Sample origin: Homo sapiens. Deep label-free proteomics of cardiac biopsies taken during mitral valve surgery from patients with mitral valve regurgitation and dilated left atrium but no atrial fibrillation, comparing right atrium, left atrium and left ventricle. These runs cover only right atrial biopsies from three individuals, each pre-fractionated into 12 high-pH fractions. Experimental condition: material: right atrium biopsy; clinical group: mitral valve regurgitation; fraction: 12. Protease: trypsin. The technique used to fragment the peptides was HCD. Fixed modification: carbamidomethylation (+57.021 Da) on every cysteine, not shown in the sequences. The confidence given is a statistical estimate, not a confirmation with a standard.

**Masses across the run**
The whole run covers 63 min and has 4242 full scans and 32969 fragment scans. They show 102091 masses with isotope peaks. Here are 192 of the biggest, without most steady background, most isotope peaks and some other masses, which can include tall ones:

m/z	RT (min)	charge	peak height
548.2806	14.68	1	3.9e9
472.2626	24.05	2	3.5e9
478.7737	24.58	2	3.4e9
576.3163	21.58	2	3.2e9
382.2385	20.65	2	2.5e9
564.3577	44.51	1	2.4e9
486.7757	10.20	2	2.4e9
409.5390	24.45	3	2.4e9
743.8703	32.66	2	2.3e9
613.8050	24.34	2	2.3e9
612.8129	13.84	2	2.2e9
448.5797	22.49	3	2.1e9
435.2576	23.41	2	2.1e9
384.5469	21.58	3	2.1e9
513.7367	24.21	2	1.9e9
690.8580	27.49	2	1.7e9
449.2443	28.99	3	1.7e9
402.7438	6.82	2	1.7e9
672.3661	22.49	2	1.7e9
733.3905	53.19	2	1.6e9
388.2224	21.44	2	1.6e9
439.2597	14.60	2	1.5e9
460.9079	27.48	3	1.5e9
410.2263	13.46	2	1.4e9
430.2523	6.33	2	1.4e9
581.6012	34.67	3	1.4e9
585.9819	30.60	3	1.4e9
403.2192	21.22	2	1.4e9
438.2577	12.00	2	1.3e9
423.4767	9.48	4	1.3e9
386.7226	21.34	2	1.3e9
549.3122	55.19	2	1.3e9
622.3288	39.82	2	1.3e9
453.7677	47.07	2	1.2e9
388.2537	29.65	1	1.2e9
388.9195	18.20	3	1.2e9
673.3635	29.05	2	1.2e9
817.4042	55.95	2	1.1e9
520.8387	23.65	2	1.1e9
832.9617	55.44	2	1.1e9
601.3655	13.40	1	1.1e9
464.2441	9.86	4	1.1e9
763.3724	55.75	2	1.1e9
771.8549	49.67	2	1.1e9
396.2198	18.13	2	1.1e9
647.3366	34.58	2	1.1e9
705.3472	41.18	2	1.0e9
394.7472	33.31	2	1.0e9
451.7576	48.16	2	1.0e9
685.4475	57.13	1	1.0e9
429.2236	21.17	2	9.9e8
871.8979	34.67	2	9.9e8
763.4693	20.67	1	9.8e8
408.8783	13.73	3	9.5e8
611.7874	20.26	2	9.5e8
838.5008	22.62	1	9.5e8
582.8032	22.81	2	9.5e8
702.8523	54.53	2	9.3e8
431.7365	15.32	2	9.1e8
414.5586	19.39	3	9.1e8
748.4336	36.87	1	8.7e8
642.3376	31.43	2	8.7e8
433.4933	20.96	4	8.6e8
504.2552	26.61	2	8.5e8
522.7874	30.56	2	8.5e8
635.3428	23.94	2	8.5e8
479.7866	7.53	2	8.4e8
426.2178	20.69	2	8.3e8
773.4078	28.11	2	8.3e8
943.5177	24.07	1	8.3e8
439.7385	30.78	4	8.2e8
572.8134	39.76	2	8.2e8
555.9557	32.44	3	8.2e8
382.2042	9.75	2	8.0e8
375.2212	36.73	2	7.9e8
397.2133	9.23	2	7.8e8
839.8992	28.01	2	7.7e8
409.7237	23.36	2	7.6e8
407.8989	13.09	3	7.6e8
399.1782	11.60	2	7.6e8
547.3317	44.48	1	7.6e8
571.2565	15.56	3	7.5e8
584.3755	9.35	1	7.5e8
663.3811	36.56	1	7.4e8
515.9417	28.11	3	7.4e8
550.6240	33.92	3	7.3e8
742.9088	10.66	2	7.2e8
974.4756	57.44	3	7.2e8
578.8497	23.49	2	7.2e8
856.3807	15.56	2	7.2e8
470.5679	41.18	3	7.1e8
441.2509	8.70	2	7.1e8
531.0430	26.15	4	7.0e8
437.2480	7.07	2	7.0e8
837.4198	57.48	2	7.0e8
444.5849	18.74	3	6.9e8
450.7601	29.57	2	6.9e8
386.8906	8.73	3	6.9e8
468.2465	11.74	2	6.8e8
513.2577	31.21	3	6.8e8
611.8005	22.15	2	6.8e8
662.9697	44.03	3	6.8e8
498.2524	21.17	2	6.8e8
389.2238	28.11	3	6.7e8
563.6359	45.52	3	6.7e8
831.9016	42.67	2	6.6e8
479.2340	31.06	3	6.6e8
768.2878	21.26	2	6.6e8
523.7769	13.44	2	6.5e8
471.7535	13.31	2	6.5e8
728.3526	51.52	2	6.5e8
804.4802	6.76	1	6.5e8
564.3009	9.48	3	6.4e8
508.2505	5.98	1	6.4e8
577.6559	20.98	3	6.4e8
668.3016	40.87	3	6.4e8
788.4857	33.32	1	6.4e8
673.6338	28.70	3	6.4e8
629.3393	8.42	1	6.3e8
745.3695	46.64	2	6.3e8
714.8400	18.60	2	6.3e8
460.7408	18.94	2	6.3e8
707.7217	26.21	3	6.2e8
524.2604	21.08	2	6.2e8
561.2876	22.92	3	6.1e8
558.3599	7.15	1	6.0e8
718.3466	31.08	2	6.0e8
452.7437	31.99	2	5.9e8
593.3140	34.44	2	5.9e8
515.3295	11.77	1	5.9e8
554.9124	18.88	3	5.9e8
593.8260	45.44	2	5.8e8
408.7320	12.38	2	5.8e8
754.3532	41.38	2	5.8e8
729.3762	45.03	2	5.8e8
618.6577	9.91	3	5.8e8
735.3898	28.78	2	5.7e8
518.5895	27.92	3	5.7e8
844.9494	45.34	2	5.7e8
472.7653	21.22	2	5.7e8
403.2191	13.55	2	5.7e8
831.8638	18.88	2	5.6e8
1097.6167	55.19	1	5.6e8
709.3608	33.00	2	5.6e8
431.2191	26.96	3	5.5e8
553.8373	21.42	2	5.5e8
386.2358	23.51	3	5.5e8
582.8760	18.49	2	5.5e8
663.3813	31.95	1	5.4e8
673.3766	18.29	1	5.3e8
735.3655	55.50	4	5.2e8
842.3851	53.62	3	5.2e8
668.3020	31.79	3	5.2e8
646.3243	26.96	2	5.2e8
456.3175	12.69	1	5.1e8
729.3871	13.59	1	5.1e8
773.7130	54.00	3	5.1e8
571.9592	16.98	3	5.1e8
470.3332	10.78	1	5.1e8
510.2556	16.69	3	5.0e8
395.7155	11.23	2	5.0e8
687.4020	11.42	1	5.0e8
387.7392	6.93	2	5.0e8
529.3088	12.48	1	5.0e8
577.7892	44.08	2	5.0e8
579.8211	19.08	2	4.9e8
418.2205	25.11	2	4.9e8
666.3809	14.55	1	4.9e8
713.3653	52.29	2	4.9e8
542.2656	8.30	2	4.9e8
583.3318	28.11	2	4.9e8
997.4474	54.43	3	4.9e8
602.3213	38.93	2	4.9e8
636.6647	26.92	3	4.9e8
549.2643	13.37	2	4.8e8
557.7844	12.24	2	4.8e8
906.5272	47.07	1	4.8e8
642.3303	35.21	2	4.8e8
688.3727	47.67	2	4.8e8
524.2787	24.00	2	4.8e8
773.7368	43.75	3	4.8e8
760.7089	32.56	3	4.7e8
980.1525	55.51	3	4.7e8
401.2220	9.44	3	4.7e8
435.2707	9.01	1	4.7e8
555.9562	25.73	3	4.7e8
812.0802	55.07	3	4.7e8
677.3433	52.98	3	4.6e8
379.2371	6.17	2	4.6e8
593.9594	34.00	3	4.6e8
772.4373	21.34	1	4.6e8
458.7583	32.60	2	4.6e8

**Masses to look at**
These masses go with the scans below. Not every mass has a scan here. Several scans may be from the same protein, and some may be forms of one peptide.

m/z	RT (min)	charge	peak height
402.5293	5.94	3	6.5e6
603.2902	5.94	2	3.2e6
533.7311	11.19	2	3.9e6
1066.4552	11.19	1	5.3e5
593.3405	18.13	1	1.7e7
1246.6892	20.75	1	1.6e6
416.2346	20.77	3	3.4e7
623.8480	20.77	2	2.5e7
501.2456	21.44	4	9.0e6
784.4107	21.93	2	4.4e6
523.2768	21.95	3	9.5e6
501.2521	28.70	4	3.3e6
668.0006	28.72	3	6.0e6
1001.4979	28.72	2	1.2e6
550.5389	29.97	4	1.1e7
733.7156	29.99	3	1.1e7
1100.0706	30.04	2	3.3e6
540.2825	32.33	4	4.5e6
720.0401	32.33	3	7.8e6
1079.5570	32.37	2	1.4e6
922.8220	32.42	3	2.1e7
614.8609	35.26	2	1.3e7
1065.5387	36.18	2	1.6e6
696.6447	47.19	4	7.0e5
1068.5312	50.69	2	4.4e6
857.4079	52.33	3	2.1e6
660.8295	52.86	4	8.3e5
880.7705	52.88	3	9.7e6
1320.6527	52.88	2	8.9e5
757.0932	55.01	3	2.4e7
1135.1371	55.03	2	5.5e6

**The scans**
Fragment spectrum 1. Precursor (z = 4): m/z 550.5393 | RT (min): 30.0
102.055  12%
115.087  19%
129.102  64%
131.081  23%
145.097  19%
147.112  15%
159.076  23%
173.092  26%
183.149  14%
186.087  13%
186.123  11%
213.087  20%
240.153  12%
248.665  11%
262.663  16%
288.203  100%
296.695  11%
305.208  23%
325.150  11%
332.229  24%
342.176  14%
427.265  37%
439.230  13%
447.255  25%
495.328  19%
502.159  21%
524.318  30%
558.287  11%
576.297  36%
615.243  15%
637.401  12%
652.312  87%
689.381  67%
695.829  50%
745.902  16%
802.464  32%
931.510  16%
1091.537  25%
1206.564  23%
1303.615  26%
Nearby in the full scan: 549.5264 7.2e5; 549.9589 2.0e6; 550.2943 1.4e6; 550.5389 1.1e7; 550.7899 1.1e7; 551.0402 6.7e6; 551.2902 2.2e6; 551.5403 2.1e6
Candidate: LKGQPLTASPDCEIIEDGKK
Probability: 99%
Other possibilities: none found
Assignments: 652.31 is y11²⁺ | 689.38 is y6 | 129.10 is y1-H2O | 695.83 is y12²⁺ | 427.27 is b4 | 576.30 is y5 | 802.46 is y7 | 524.32 is b5 | 173.09 is internal TA | 1303.62 is y11 | 447.26 is y4 | 1091.54 is y9 | 332.23 is y3 | 159.08 is internal AS | 1206.56 is y10 | 131.08 is internal AS-CO | 502.16 is internal PDCE | 213.09 is internal PD | 145.10 is internal TA-CO | 931.51 is y8 | 262.66 is b5²⁺ | 147.11 is y1 | 615.24 is internal PDCEI | 186.09 is internal GQ | 102.06 is imm E | 637.40 is b6 | 186.12 is internal KG | 558.29 is y5-H2O

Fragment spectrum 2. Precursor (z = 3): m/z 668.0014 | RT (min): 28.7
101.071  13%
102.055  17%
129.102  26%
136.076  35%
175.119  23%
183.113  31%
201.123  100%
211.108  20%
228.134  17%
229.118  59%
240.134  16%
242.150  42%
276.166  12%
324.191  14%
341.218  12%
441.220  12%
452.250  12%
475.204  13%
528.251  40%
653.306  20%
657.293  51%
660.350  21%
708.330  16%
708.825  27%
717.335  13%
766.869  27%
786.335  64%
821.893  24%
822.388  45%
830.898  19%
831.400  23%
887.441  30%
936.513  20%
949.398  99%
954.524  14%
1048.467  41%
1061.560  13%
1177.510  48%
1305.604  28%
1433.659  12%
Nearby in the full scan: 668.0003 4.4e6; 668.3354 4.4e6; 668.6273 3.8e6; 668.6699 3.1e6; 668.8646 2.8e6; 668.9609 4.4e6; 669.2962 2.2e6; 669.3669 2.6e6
Candidate: EVIQVQKEVYEESHER
Probability: 99%
Other possibilities: none found
Assignments: 201.12 is a2 | 949.40 is y7 | 786.34 is y6 | 229.12 is b2 | 657.29 is y5 | 1177.51 is y9 | 822.39 is y13-NH3²⁺ | 242.15 is internal IQ | 1048.47 is y8 | 528.25 is y4 | 136.08 is imm Y | 887.44 is y14²⁺ | 1305.60 is y10 | 766.87 is y12²⁺ | 708.83 is y11-NH3²⁺ | 821.89 is y13-H2O²⁺ | 831.40 is y13²⁺+i | 175.12 is y1 | 653.31 is y10²⁺ | 936.51 is b8-H2O | 211.11 is b2-H2O | 830.90 is y13²⁺ | 228.13 is internal QV | 102.06 is a1 | 708.33 is y11-H2O²⁺ | 954.52 is b8 | 324.19 is b3-H2O | 101.07 is imm Q | 717.34 is y11²⁺ | 475.20 is y7²⁺ | 441.22 is y3 | 452.25 is b4-H2O | 341.22 is internal VIQ | 1433.66 is y11

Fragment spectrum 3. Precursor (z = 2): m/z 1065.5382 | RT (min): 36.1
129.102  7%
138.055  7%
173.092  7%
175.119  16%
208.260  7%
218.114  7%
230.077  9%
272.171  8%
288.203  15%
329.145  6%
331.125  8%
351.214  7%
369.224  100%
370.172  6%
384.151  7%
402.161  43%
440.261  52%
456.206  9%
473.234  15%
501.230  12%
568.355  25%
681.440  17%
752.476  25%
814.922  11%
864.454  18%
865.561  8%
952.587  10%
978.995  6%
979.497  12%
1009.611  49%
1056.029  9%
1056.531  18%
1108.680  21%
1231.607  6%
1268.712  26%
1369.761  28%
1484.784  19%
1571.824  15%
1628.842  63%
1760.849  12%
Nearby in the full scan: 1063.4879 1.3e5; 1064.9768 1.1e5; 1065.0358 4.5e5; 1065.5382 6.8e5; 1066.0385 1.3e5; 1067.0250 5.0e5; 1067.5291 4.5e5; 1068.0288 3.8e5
Candidate: ATNDVGSDTCVGSIALKAPPR picked at isotope +1
Probability: 99%
Other possibilities: none found
Assignments: 369.22 is y3 | 1628.84 is y16 | 440.26 is y4 | 1009.61 is y10 | 402.16 is b4 | 1369.76 is y13 | 1268.71 is y12 | 752.48 is y7 | 568.36 is y5 | 1108.68 is y11 | 1484.78 is y14 | 1056.53 is precursor-NH3²⁺ | 864.45 is y17²⁺ | 681.44 is y6 | 175.12 is y1 | 1571.82 is y15 | 473.23 is a5 | 1760.85 is b18 | 501.23 is b5 | 979.50 is y19²⁺+i | 814.92 is y16²⁺ | 952.59 is y9 | 1056.03 is precursor-H2O²⁺ | 230.08 is internal ND | 865.56 is y8 | 272.17 is y2 | 331.13 is internal TND | 173.09 is b2 | 351.21 is y3-H2O | 384.15 is b4-H2O | 329.15 is internal NDV | 979.00 is y19²⁺

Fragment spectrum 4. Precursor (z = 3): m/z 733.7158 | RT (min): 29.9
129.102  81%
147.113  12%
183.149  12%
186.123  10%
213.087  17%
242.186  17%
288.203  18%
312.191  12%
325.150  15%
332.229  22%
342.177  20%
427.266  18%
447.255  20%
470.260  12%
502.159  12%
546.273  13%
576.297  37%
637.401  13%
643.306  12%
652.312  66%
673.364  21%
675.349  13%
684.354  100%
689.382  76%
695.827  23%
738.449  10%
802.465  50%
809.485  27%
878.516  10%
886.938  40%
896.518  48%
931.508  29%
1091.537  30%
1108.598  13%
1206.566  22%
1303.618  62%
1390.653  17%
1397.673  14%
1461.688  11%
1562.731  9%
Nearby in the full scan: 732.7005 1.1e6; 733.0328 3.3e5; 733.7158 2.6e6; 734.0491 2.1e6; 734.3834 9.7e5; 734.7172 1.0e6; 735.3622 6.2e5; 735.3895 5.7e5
The same neutral mass as scan 1, in a different charge state and at about the same time. The peaks in common include that scan's y6, y7, y8, y9, y10, y11, y11²⁺ and y12²⁺.
Candidate: LKGQPLTASPDCEIIEDGKK
Probability: 99%
Other possibilities: none found
Assignments: 129.10 is y1-H2O | 689.38 is y6 | 652.31 is y11²⁺ | 1303.62 is y11 | 802.47 is y7 | 896.52 is b9 | 886.94 is y16²⁺ | 576.30 is y5 | 1091.54 is y9 | 931.51 is y8 | 809.49 is b8 | 695.83 is y12²⁺ | 1206.57 is y10 | 332.23 is y3 | 447.26 is y4 | 427.27 is b4 | 1390.65 is y12 | 242.19 is b2 | 213.09 is internal PD | 1397.67 is b13 | 546.27 is y9²⁺ | 1108.60 is b11 | 637.40 is b6 | 147.11 is y1 | 502.16 is internal PDCE | 470.26 is internal PLTAS | 643.31 is y11-H2O²⁺ | 312.19 is internal PLT | 1461.69 is y13 | 878.52 is b9-H2O | 738.45 is b7 | 186.12 is internal KG | 1562.73 is y14

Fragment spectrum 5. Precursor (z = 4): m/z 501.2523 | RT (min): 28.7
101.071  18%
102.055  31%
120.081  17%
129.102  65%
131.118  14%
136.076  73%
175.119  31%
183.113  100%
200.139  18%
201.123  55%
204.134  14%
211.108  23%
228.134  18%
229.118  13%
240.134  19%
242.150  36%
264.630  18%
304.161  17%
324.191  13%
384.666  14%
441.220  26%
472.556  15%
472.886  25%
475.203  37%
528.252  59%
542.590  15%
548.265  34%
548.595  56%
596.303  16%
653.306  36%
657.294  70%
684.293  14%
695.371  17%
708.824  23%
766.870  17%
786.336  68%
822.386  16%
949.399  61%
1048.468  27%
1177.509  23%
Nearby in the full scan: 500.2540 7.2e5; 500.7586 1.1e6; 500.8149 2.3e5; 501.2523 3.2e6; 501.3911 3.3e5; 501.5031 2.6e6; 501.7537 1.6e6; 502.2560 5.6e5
The same neutral mass as scan 2, in a different charge state and at about the same time. The peaks in common include that scan's y5, y6, y7, y7²⁺, y8, y9, y10²⁺ and y12²⁺.
Candidate: EVIQVQKEVYEESHER
Probability: 99%
Other possibilities: none found
Assignments: 136.08 is imm Y | 657.29 is y5 | 786.34 is y6 | 949.40 is y7 | 528.25 is y4 | 201.12 is a2 | 475.20 is y7²⁺ | 242.15 is internal IQ | 653.31 is y10²⁺ | 102.06 is a1 | 175.12 is y1 | 1048.47 is y8 | 441.22 is y3 | 1177.51 is y9 | 708.82 is y11-NH3²⁺ | 211.11 is b2-H2O | 228.13 is internal QV | 200.14 is internal QV-CO | 101.07 is imm Q | 264.63 is y4²⁺ | 304.16 is y2 | 766.87 is y12²⁺ | 822.39 is y13-NH3²⁺ | 384.67 is y6-H2O²⁺ | 229.12 is b2 | 324.19 is b3-H2O

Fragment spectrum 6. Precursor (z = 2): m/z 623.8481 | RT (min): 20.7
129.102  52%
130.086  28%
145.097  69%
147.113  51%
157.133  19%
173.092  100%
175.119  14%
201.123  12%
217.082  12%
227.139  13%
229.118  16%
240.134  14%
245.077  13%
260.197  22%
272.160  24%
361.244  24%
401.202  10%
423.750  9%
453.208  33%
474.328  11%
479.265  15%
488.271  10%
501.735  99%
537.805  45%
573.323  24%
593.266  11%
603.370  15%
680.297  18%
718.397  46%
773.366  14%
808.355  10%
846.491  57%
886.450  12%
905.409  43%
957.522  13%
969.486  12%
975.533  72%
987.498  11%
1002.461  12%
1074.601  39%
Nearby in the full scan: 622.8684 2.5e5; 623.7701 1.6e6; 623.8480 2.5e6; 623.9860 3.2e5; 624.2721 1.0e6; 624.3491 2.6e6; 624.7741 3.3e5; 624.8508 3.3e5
Candidate: TAVEKDEITLK
Probability: 99%
Other possibilities: none found
Assignments: 173.09 is b2 | 975.53 is y8 | 145.10 is a2 | 846.49 is y7 | 129.10 is y1-H2O | 147.11 is y1 | 718.40 is y6 | 537.81 is y9²⁺ | 1074.60 is y9 | 130.09 is y1-NH3 | 573.32 is y10²⁺ | 272.16 is b3 | 361.24 is y3 | 260.20 is y2 | 229.12 is internal VE | 603.37 is y5 | 479.27 is y8-H2O²⁺ | 773.37 is b7 | 245.08 is internal DE | 957.52 is y8-H2O | 217.08 is internal DE-CO | 969.49 is b9-H2O | 886.45 is b8 | 201.12 is internal VE-CO | 987.50 is b9 | 474.33 is y4 | 488.27 is y8²⁺ | 401.20 is b4 | 423.75 is y7²⁺

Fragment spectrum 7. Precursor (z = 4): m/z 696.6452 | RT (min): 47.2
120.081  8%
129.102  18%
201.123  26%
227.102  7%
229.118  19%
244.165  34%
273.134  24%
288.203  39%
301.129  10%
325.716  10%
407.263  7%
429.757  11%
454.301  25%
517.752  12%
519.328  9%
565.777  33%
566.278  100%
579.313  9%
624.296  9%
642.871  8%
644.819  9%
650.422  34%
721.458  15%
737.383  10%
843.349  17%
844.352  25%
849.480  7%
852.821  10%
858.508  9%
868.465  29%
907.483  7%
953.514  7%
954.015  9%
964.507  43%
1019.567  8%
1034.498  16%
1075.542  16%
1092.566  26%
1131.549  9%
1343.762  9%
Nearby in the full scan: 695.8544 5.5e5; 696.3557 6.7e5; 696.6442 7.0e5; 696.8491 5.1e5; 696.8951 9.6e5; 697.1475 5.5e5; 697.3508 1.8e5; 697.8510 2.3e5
Candidate: VEPPPKVPELPEKPAPEEVAPVPIPK
Probability: 90%
Other possibilities: none found
Assignments: 566.28 is internal PELPE | 244.17 is y2 | 650.42 is y6 | 201.12 is a2 | 454.30 is y4 | 229.12 is b2 | 129.10 is y1-H2O | 721.46 is y7 | 325.72 is y6²⁺ | 519.33 is internal PPPKV | 1343.76 is y13 | 407.26 is internal PVPI | 849.48 is y16²⁺

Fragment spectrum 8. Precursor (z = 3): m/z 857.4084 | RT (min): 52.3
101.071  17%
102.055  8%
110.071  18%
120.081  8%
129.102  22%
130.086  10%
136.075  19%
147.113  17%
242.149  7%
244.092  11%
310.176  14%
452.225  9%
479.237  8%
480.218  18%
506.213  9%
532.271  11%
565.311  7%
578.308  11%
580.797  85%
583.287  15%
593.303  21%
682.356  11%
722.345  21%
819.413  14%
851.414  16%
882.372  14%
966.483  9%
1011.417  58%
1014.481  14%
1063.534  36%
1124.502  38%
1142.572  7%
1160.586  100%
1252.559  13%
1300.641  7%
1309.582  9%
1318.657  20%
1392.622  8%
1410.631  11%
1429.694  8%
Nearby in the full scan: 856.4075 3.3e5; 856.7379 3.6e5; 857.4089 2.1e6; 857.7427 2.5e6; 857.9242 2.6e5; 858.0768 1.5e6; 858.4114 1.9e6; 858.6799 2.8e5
Candidate: GADVHLECELQGTPPFHVSWYK
Probability: 99%
Other possibilities: none found
Assignments: 1160.59 is y9 | 580.80 is y9²⁺ | 1011.42 is b9 | 1124.50 is b10 | 1063.53 is y8 | 129.10 is y1-H2O | 722.35 is b7 | 593.30 is b6 | 1318.66 is y11 | 136.08 is imm Y | 110.07 is imm H | 480.22 is b5 | 147.11 is y1 | 101.07 is a2 | 583.29 is y4 | 310.18 is y2 | 819.41 is y6 | 882.37 is b8 | 1252.56 is b11 | 532.27 is y8²⁺ | 1410.63 is b13 | 244.09 is b3 | 578.31 is internal PPFHV | 682.36 is y5 | 130.09 is y1-NH3 | 452.23 is a5 | 966.48 is y7 | 1309.58 is b12 | 506.21 is b9²⁺ | 102.06 is imm E | 1392.62 is b13-H2O | 479.24 is internal PPFH | 120.08 is imm F | 1429.69 is y12-NH3 | 1142.57 is y9-H2O | 1300.64 is y11-H2O | 242.15 is internal LQ | 565.31 is a6

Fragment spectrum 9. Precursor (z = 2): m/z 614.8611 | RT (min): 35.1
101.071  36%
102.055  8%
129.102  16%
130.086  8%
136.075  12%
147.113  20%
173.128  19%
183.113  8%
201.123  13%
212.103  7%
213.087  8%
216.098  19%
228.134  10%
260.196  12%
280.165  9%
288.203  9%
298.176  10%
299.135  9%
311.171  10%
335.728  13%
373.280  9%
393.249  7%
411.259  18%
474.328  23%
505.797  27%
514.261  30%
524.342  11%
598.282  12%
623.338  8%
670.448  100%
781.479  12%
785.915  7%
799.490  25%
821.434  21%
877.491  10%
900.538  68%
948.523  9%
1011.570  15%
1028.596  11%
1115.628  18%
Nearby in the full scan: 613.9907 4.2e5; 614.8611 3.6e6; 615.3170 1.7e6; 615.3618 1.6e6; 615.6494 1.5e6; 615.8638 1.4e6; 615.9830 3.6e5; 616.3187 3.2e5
Candidate: LSQTEPVTLIK
Probability: 99%
Other possibilities: none found
Assignments: 670.45 is y6 | 900.54 is y8 | 101.07 is imm Q | 505.80 is y9-H2O²⁺ | 799.49 is y7 | 474.33 is y4 | 147.11 is y1 | 173.13 is a2 | 216.10 is internal SQ | 411.26 is internal PVTL | 1115.63 is y10 | 129.10 is y1-H2O | 1011.57 is y9-NH3 | 201.12 is b2 | 335.73 is y6²⁺ | 260.20 is y2 | 781.48 is y7-H2O | 1028.60 is y9 | 524.34 is internal PVTLI | 311.17 is b3-H2O | 298.18 is internal PVT | 373.28 is y3 | 280.17 is internal PVT-H2O | 130.09 is y1-NH3 | 183.11 is b2-H2O | 102.06 is imm E

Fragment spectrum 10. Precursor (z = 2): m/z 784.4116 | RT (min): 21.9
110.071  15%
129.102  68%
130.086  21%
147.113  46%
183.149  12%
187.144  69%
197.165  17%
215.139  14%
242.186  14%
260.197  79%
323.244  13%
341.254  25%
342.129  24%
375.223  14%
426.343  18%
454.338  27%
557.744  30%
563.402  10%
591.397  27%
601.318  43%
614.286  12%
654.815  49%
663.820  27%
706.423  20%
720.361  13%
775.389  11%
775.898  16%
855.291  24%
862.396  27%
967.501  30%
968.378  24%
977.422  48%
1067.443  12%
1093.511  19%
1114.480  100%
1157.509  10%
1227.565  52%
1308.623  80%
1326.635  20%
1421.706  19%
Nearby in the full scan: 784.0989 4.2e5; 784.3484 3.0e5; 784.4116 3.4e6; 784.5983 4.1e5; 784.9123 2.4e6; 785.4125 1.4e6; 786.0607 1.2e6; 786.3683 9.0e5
Candidate: KLVIHDCTPEDIK
Probability: 99%
Other possibilities: none found
Assignments: 1114.48 is y9 | 1308.62 is b11 | 260.20 is y2 | 129.10 is y1-H2O | 1227.57 is y10 | 654.82 is b11²⁺ | 977.42 is y8 | 147.11 is y1 | 601.32 is y5 | 967.50 is b8 | 557.74 is y9²⁺ | 663.82 is y11²⁺ | 454.34 is b4 | 591.40 is b5 | 862.40 is y7 | 341.25 is b3 | 342.13 is internal PED | 130.09 is y1-NH3 | 706.42 is b6 | 1326.64 is y11 | 1421.71 is b12 | 426.34 is a4 | 775.90 is precursor-NH3²⁺ | 110.07 is imm H | 242.19 is b2 | 375.22 is y3 | 720.36 is y12²⁺ | 323.24 is b3-H2O | 614.29 is y10²⁺ | 563.40 is a5

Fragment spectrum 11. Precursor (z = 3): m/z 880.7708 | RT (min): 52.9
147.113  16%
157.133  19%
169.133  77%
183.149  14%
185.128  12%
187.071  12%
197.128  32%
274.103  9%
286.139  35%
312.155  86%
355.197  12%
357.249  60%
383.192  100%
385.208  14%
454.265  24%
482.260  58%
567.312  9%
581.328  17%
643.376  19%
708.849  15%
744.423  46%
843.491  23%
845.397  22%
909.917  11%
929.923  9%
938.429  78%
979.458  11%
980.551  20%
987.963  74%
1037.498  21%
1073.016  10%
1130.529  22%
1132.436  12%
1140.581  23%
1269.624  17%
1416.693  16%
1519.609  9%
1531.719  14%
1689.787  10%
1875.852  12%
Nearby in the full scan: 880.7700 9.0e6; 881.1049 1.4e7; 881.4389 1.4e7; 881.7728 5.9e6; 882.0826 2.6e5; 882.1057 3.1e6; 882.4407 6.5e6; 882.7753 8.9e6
Candidate: LAPVDAVVGESADFECHVTGTQPIK
Probability: 99%
Other possibilities: none found
Assignments: 383.19 is internal APVD | 312.16 is internal PVD | 938.43 is y17²⁺ | 169.13 is internal PV-CO | 987.96 is y18²⁺ | 357.25 is y3 | 482.26 is internal PVDAV | 744.42 is y7 | 286.14 is internal VDA | 197.13 is internal PV | 1140.58 is y10 | 843.49 is y8 | 1130.53 is y21²⁺ | 845.40 is y15²⁺ | 1037.50 is y19²⁺ | 980.55 is y9 | 643.38 is y6 | 157.13 is a2 | 581.33 is internal PVDAVV | 1269.62 is y11 | 147.11 is y1 | 1416.69 is y12 | 708.85 is y12²⁺ | 1531.72 is y13 | 385.21 is internal VDAV | 185.13 is b2 | 1875.85 is y17 | 187.07 is internal DA | 909.92 is y16²⁺ | 979.46 is y18-NH3²⁺ | 1689.79 is y15 | 1073.02 is y20²⁺ | 929.92 is y17-NH3²⁺ | 567.31 is b6 | 274.10 is internal GES

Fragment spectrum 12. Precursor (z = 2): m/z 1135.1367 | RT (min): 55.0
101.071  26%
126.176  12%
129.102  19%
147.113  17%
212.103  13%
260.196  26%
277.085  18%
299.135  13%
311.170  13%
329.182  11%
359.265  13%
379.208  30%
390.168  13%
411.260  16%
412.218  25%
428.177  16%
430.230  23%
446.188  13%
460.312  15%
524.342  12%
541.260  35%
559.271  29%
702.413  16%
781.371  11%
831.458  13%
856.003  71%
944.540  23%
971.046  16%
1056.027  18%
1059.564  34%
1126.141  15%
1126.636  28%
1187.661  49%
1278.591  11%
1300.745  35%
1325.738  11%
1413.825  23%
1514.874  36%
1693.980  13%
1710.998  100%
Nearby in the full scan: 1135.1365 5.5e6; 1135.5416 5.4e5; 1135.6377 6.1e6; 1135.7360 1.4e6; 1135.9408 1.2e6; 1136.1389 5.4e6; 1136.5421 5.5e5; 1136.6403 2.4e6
Against scan 9, the neutral mass is about 1040.55 Da heavier. Shared peaks include scan 9's y1 and y2. Moved by the same mass, divided by the ion's charge: scan 9's y3 to 1413.83 (y12 here), y4 to 1514.87 (y13 here), y6 to 1711.00 (y15 here), y6²⁺ to 856.00 (y15²⁺ here).
Candidate: LSQTEPVTLIKDIENQTVLK
Probability: 99%
Other possibilities: none found
Assignments: 1711.00 is y15 | 856.00 is y15²⁺ | 1187.66 is y10 | 1514.87 is y13 | 1300.75 is y11 | 541.26 is b5-H2O | 1059.56 is y9 | 559.27 is b5 | 101.07 is imm Q | 260.20 is y2 | 412.22 is b4-H2O | 430.23 is b4 | 1413.83 is y12 | 944.54 is y8 | 129.10 is y1-H2O | 147.11 is y1 | 971.05 is y17²⁺ | 411.26 is internal PVTL | 702.41 is y6 | 460.31 is y4 | 311.17 is b3-H2O | 1693.98 is y15-NH3 | 831.46 is y7 | 359.27 is y3 | 446.19 is internal SQTE | 524.34 is internal PVTLI | 329.18 is b3 | 1325.74 is b12

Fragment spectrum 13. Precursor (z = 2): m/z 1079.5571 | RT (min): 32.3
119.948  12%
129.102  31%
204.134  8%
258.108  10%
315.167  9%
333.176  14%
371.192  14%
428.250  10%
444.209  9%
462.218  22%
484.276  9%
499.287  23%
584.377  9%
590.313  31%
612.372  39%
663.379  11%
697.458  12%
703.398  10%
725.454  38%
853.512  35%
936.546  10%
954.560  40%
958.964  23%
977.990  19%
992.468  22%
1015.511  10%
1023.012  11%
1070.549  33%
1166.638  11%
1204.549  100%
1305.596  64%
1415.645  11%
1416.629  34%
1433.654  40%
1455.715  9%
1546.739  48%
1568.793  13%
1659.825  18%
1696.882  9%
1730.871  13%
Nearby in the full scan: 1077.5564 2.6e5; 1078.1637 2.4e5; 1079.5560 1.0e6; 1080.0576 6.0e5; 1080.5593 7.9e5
Candidate: LKGEALLQTPDCEIKEEGK
Probability: 99%
Other possibilities: none found
Assignments: 1204.55 is y10 | 1305.60 is y11 | 1546.74 is y13 | 954.56 is b9 | 1433.65 is y12 | 612.37 is b6 | 725.45 is b7 | 853.51 is b8 | 1416.63 is y12-NH3 | 1070.55 is precursor-H2O²⁺ | 590.31 is y5 | 129.10 is y1-H2O | 499.29 is b5 | 958.96 is y17²⁺ | 462.22 is y4 | 992.47 is y8 | 977.99 is b17²⁺ | 1659.83 is y14 | 333.18 is y3 | 371.19 is internal GEAL | 1730.87 is y15 | 1568.79 is b14 | 697.46 is a7 | 1023.01 is y18²⁺ | 1415.65 is y12-H2O | 1166.64 is b11 | 936.55 is b9-H2O | 703.40 is y6 | 258.11 is internal GEA | 428.25 is b4 | 584.38 is a6 | 1696.88 is b15 | 315.17 is y3-H2O | 1455.72 is b13 | 444.21 is y4-H2O | 204.13 is y2

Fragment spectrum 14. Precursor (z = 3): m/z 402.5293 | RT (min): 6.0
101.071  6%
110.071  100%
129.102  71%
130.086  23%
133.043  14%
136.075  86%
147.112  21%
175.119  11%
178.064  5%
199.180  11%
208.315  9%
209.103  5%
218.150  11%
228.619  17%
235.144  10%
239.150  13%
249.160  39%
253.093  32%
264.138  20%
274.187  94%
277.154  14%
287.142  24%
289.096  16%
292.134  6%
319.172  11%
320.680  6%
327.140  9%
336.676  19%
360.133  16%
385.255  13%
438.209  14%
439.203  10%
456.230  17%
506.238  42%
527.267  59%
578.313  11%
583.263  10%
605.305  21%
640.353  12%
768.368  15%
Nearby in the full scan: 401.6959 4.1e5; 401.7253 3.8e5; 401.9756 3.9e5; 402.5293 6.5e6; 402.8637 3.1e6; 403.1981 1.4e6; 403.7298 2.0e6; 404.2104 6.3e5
Candidate: HDGKYVCQAK
Probability: 99%
Other possibilities: none found
Assignments: 110.07 is imm H | 136.08 is imm Y | 129.10 is y1-H2O | 506.24 is y4 | 253.09 is b2 | 130.09 is y1-NH3 | 147.11 is y1 | 605.31 is y5 | 360.13 is internal CQA | 289.10 is internal CQ | 768.37 is y6 | 133.04 is imm C(cam) | 438.21 is b4 | 218.15 is y2 | 583.26 is b5-H2O | 292.13 is b5-H2O²⁺ | 101.07 is imm Q

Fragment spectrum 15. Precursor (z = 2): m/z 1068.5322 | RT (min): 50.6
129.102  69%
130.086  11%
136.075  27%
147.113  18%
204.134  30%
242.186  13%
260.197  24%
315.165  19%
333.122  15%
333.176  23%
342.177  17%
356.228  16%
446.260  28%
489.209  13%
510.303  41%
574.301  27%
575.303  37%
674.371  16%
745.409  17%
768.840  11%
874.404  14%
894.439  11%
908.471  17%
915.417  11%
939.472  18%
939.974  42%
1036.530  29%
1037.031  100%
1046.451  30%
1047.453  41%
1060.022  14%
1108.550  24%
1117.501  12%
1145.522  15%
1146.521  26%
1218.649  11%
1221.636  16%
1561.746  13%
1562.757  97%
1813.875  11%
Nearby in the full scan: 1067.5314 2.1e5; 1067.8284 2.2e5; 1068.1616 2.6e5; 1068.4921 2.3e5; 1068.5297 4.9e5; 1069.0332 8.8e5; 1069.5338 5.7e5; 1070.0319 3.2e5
Candidate: IKNAM[Oxidation]PEDIAEYAVEIEGK
Probability: 99%
Other possibilities: none found
Assignments: 1562.76 is y14 | 129.10 is y1-H2O | 510.30 is b5-CH4SO | 575.30 is y5 | 204.13 is y2 | 1036.53 is precursor-CH4SO²⁺ | 446.26 is y4 | 136.08 is imm Y | 574.30 is b5 | 1108.55 is y10 | 333.18 is y3 | 315.17 is y3-H2O | 147.11 is y1 | 908.47 is y8 | 745.41 is y7 | 356.23 is b3 | 1221.64 is y11 | 674.37 is y6 | 333.12 is internal NAM[Oxidation] | 1060.02 is precursor-NH3²⁺ | 242.19 is b2 | 1561.75 is b14 | 915.42 is b8 | 130.09 is y1-NH3

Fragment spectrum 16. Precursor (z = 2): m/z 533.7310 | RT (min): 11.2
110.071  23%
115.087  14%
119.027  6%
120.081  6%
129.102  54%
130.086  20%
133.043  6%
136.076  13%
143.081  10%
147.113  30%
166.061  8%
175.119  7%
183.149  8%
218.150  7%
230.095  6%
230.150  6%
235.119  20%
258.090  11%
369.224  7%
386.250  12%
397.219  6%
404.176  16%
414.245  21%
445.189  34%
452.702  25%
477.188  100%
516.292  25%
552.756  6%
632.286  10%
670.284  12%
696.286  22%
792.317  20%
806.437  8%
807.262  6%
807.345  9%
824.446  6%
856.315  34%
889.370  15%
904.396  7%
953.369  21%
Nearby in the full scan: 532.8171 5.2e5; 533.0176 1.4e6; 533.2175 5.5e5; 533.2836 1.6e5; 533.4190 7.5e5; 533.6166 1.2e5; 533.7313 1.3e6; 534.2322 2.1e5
Candidate: IPCAEM[Oxidation]SDK
Probability: 99%
Other possibilities: none found
Assignments: 477.19 is y8²⁺ | 129.10 is y1-H2O | 856.32 is y7 | 445.19 is y8-CH4SO²⁺ | 147.11 is y1 | 696.29 is y6 | 953.37 is y8 | 792.32 is y7-CH4SO | 130.09 is y1-NH3 | 889.37 is y8-CH4SO | 632.29 is y6-CH4SO | 183.15 is a2 | 133.04 is imm C(cam)

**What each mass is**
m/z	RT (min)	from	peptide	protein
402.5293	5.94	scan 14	HDGKYVCQAK	TTN
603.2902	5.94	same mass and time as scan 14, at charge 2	HDGKYVCQAK	TTN
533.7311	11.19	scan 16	IPCAEM[Oxidation]SDK	TTN
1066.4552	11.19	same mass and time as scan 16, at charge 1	IPCAEM[Oxidation]SDK	TTN
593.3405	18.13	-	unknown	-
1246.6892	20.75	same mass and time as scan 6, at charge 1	TAVEKDEITLK	TTN
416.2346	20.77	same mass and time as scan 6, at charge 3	TAVEKDEITLK	TTN
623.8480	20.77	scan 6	TAVEKDEITLK	TTN
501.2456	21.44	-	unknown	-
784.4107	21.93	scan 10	KLVIHDCTPEDIK	TTN
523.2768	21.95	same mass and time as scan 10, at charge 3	KLVIHDCTPEDIK	TTN
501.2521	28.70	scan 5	EVIQVQKEVYEESHER	TTN
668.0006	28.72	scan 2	EVIQVQKEVYEESHER	TTN
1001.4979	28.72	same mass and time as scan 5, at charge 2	EVIQVQKEVYEESHER	TTN
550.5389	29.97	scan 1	LKGQPLTASPDCEIIEDGKK	TTN
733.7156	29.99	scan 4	LKGQPLTASPDCEIIEDGKK	TTN
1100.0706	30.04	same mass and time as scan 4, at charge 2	LKGQPLTASPDCEIIEDGKK	TTN
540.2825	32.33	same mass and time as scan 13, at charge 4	LKGEALLQTPDCEIKEEGK	TTN
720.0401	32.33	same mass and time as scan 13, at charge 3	LKGEALLQTPDCEIKEEGK	TTN
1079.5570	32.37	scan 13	LKGEALLQTPDCEIKEEGK	TTN
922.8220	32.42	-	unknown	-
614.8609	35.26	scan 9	LSQTEPVTLIK	TTN
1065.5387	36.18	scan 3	ATNDVGSDTCVGSIALKAPPR picked at isotope +1	TTN
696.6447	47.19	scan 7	VEPPPKVPELPEKPAPEEVAPVPIPK	TTN
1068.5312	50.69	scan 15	IKNAM[Oxidation]PEDIAEYAVEIEGK	TTN
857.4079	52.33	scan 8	GADVHLECELQGTPPFHVSWYK	TTN
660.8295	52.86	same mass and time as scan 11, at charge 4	LAPVDAVVGESADFECHVTGTQPIK	TTN
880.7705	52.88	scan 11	LAPVDAVVGESADFECHVTGTQPIK	TTN
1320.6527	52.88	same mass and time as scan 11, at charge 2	LAPVDAVVGESADFECHVTGTQPIK	TTN
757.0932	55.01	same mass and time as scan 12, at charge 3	LSQTEPVTLIKDIENQTVLK	TTN
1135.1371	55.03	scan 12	LSQTEPVTLIKDIENQTVLK	TTN

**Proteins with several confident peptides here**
- Scans 1, 2, 3, 4, 5, 6, 7, 8, 9, 10, 11, 12, 13, 14, 15 and 16: 14 peptides of Titin (TTN, Q8WZ42). These scans cover residues 5479-5488, 7631-7639, 8340-8361, 8400-8420, 9086-9110, 9577-9596, 10075-10090, 10209-10234, 12293-12311, 12600-12610, 12712-12731, 13068-13086 and 13267-13279 of its 34350 residues.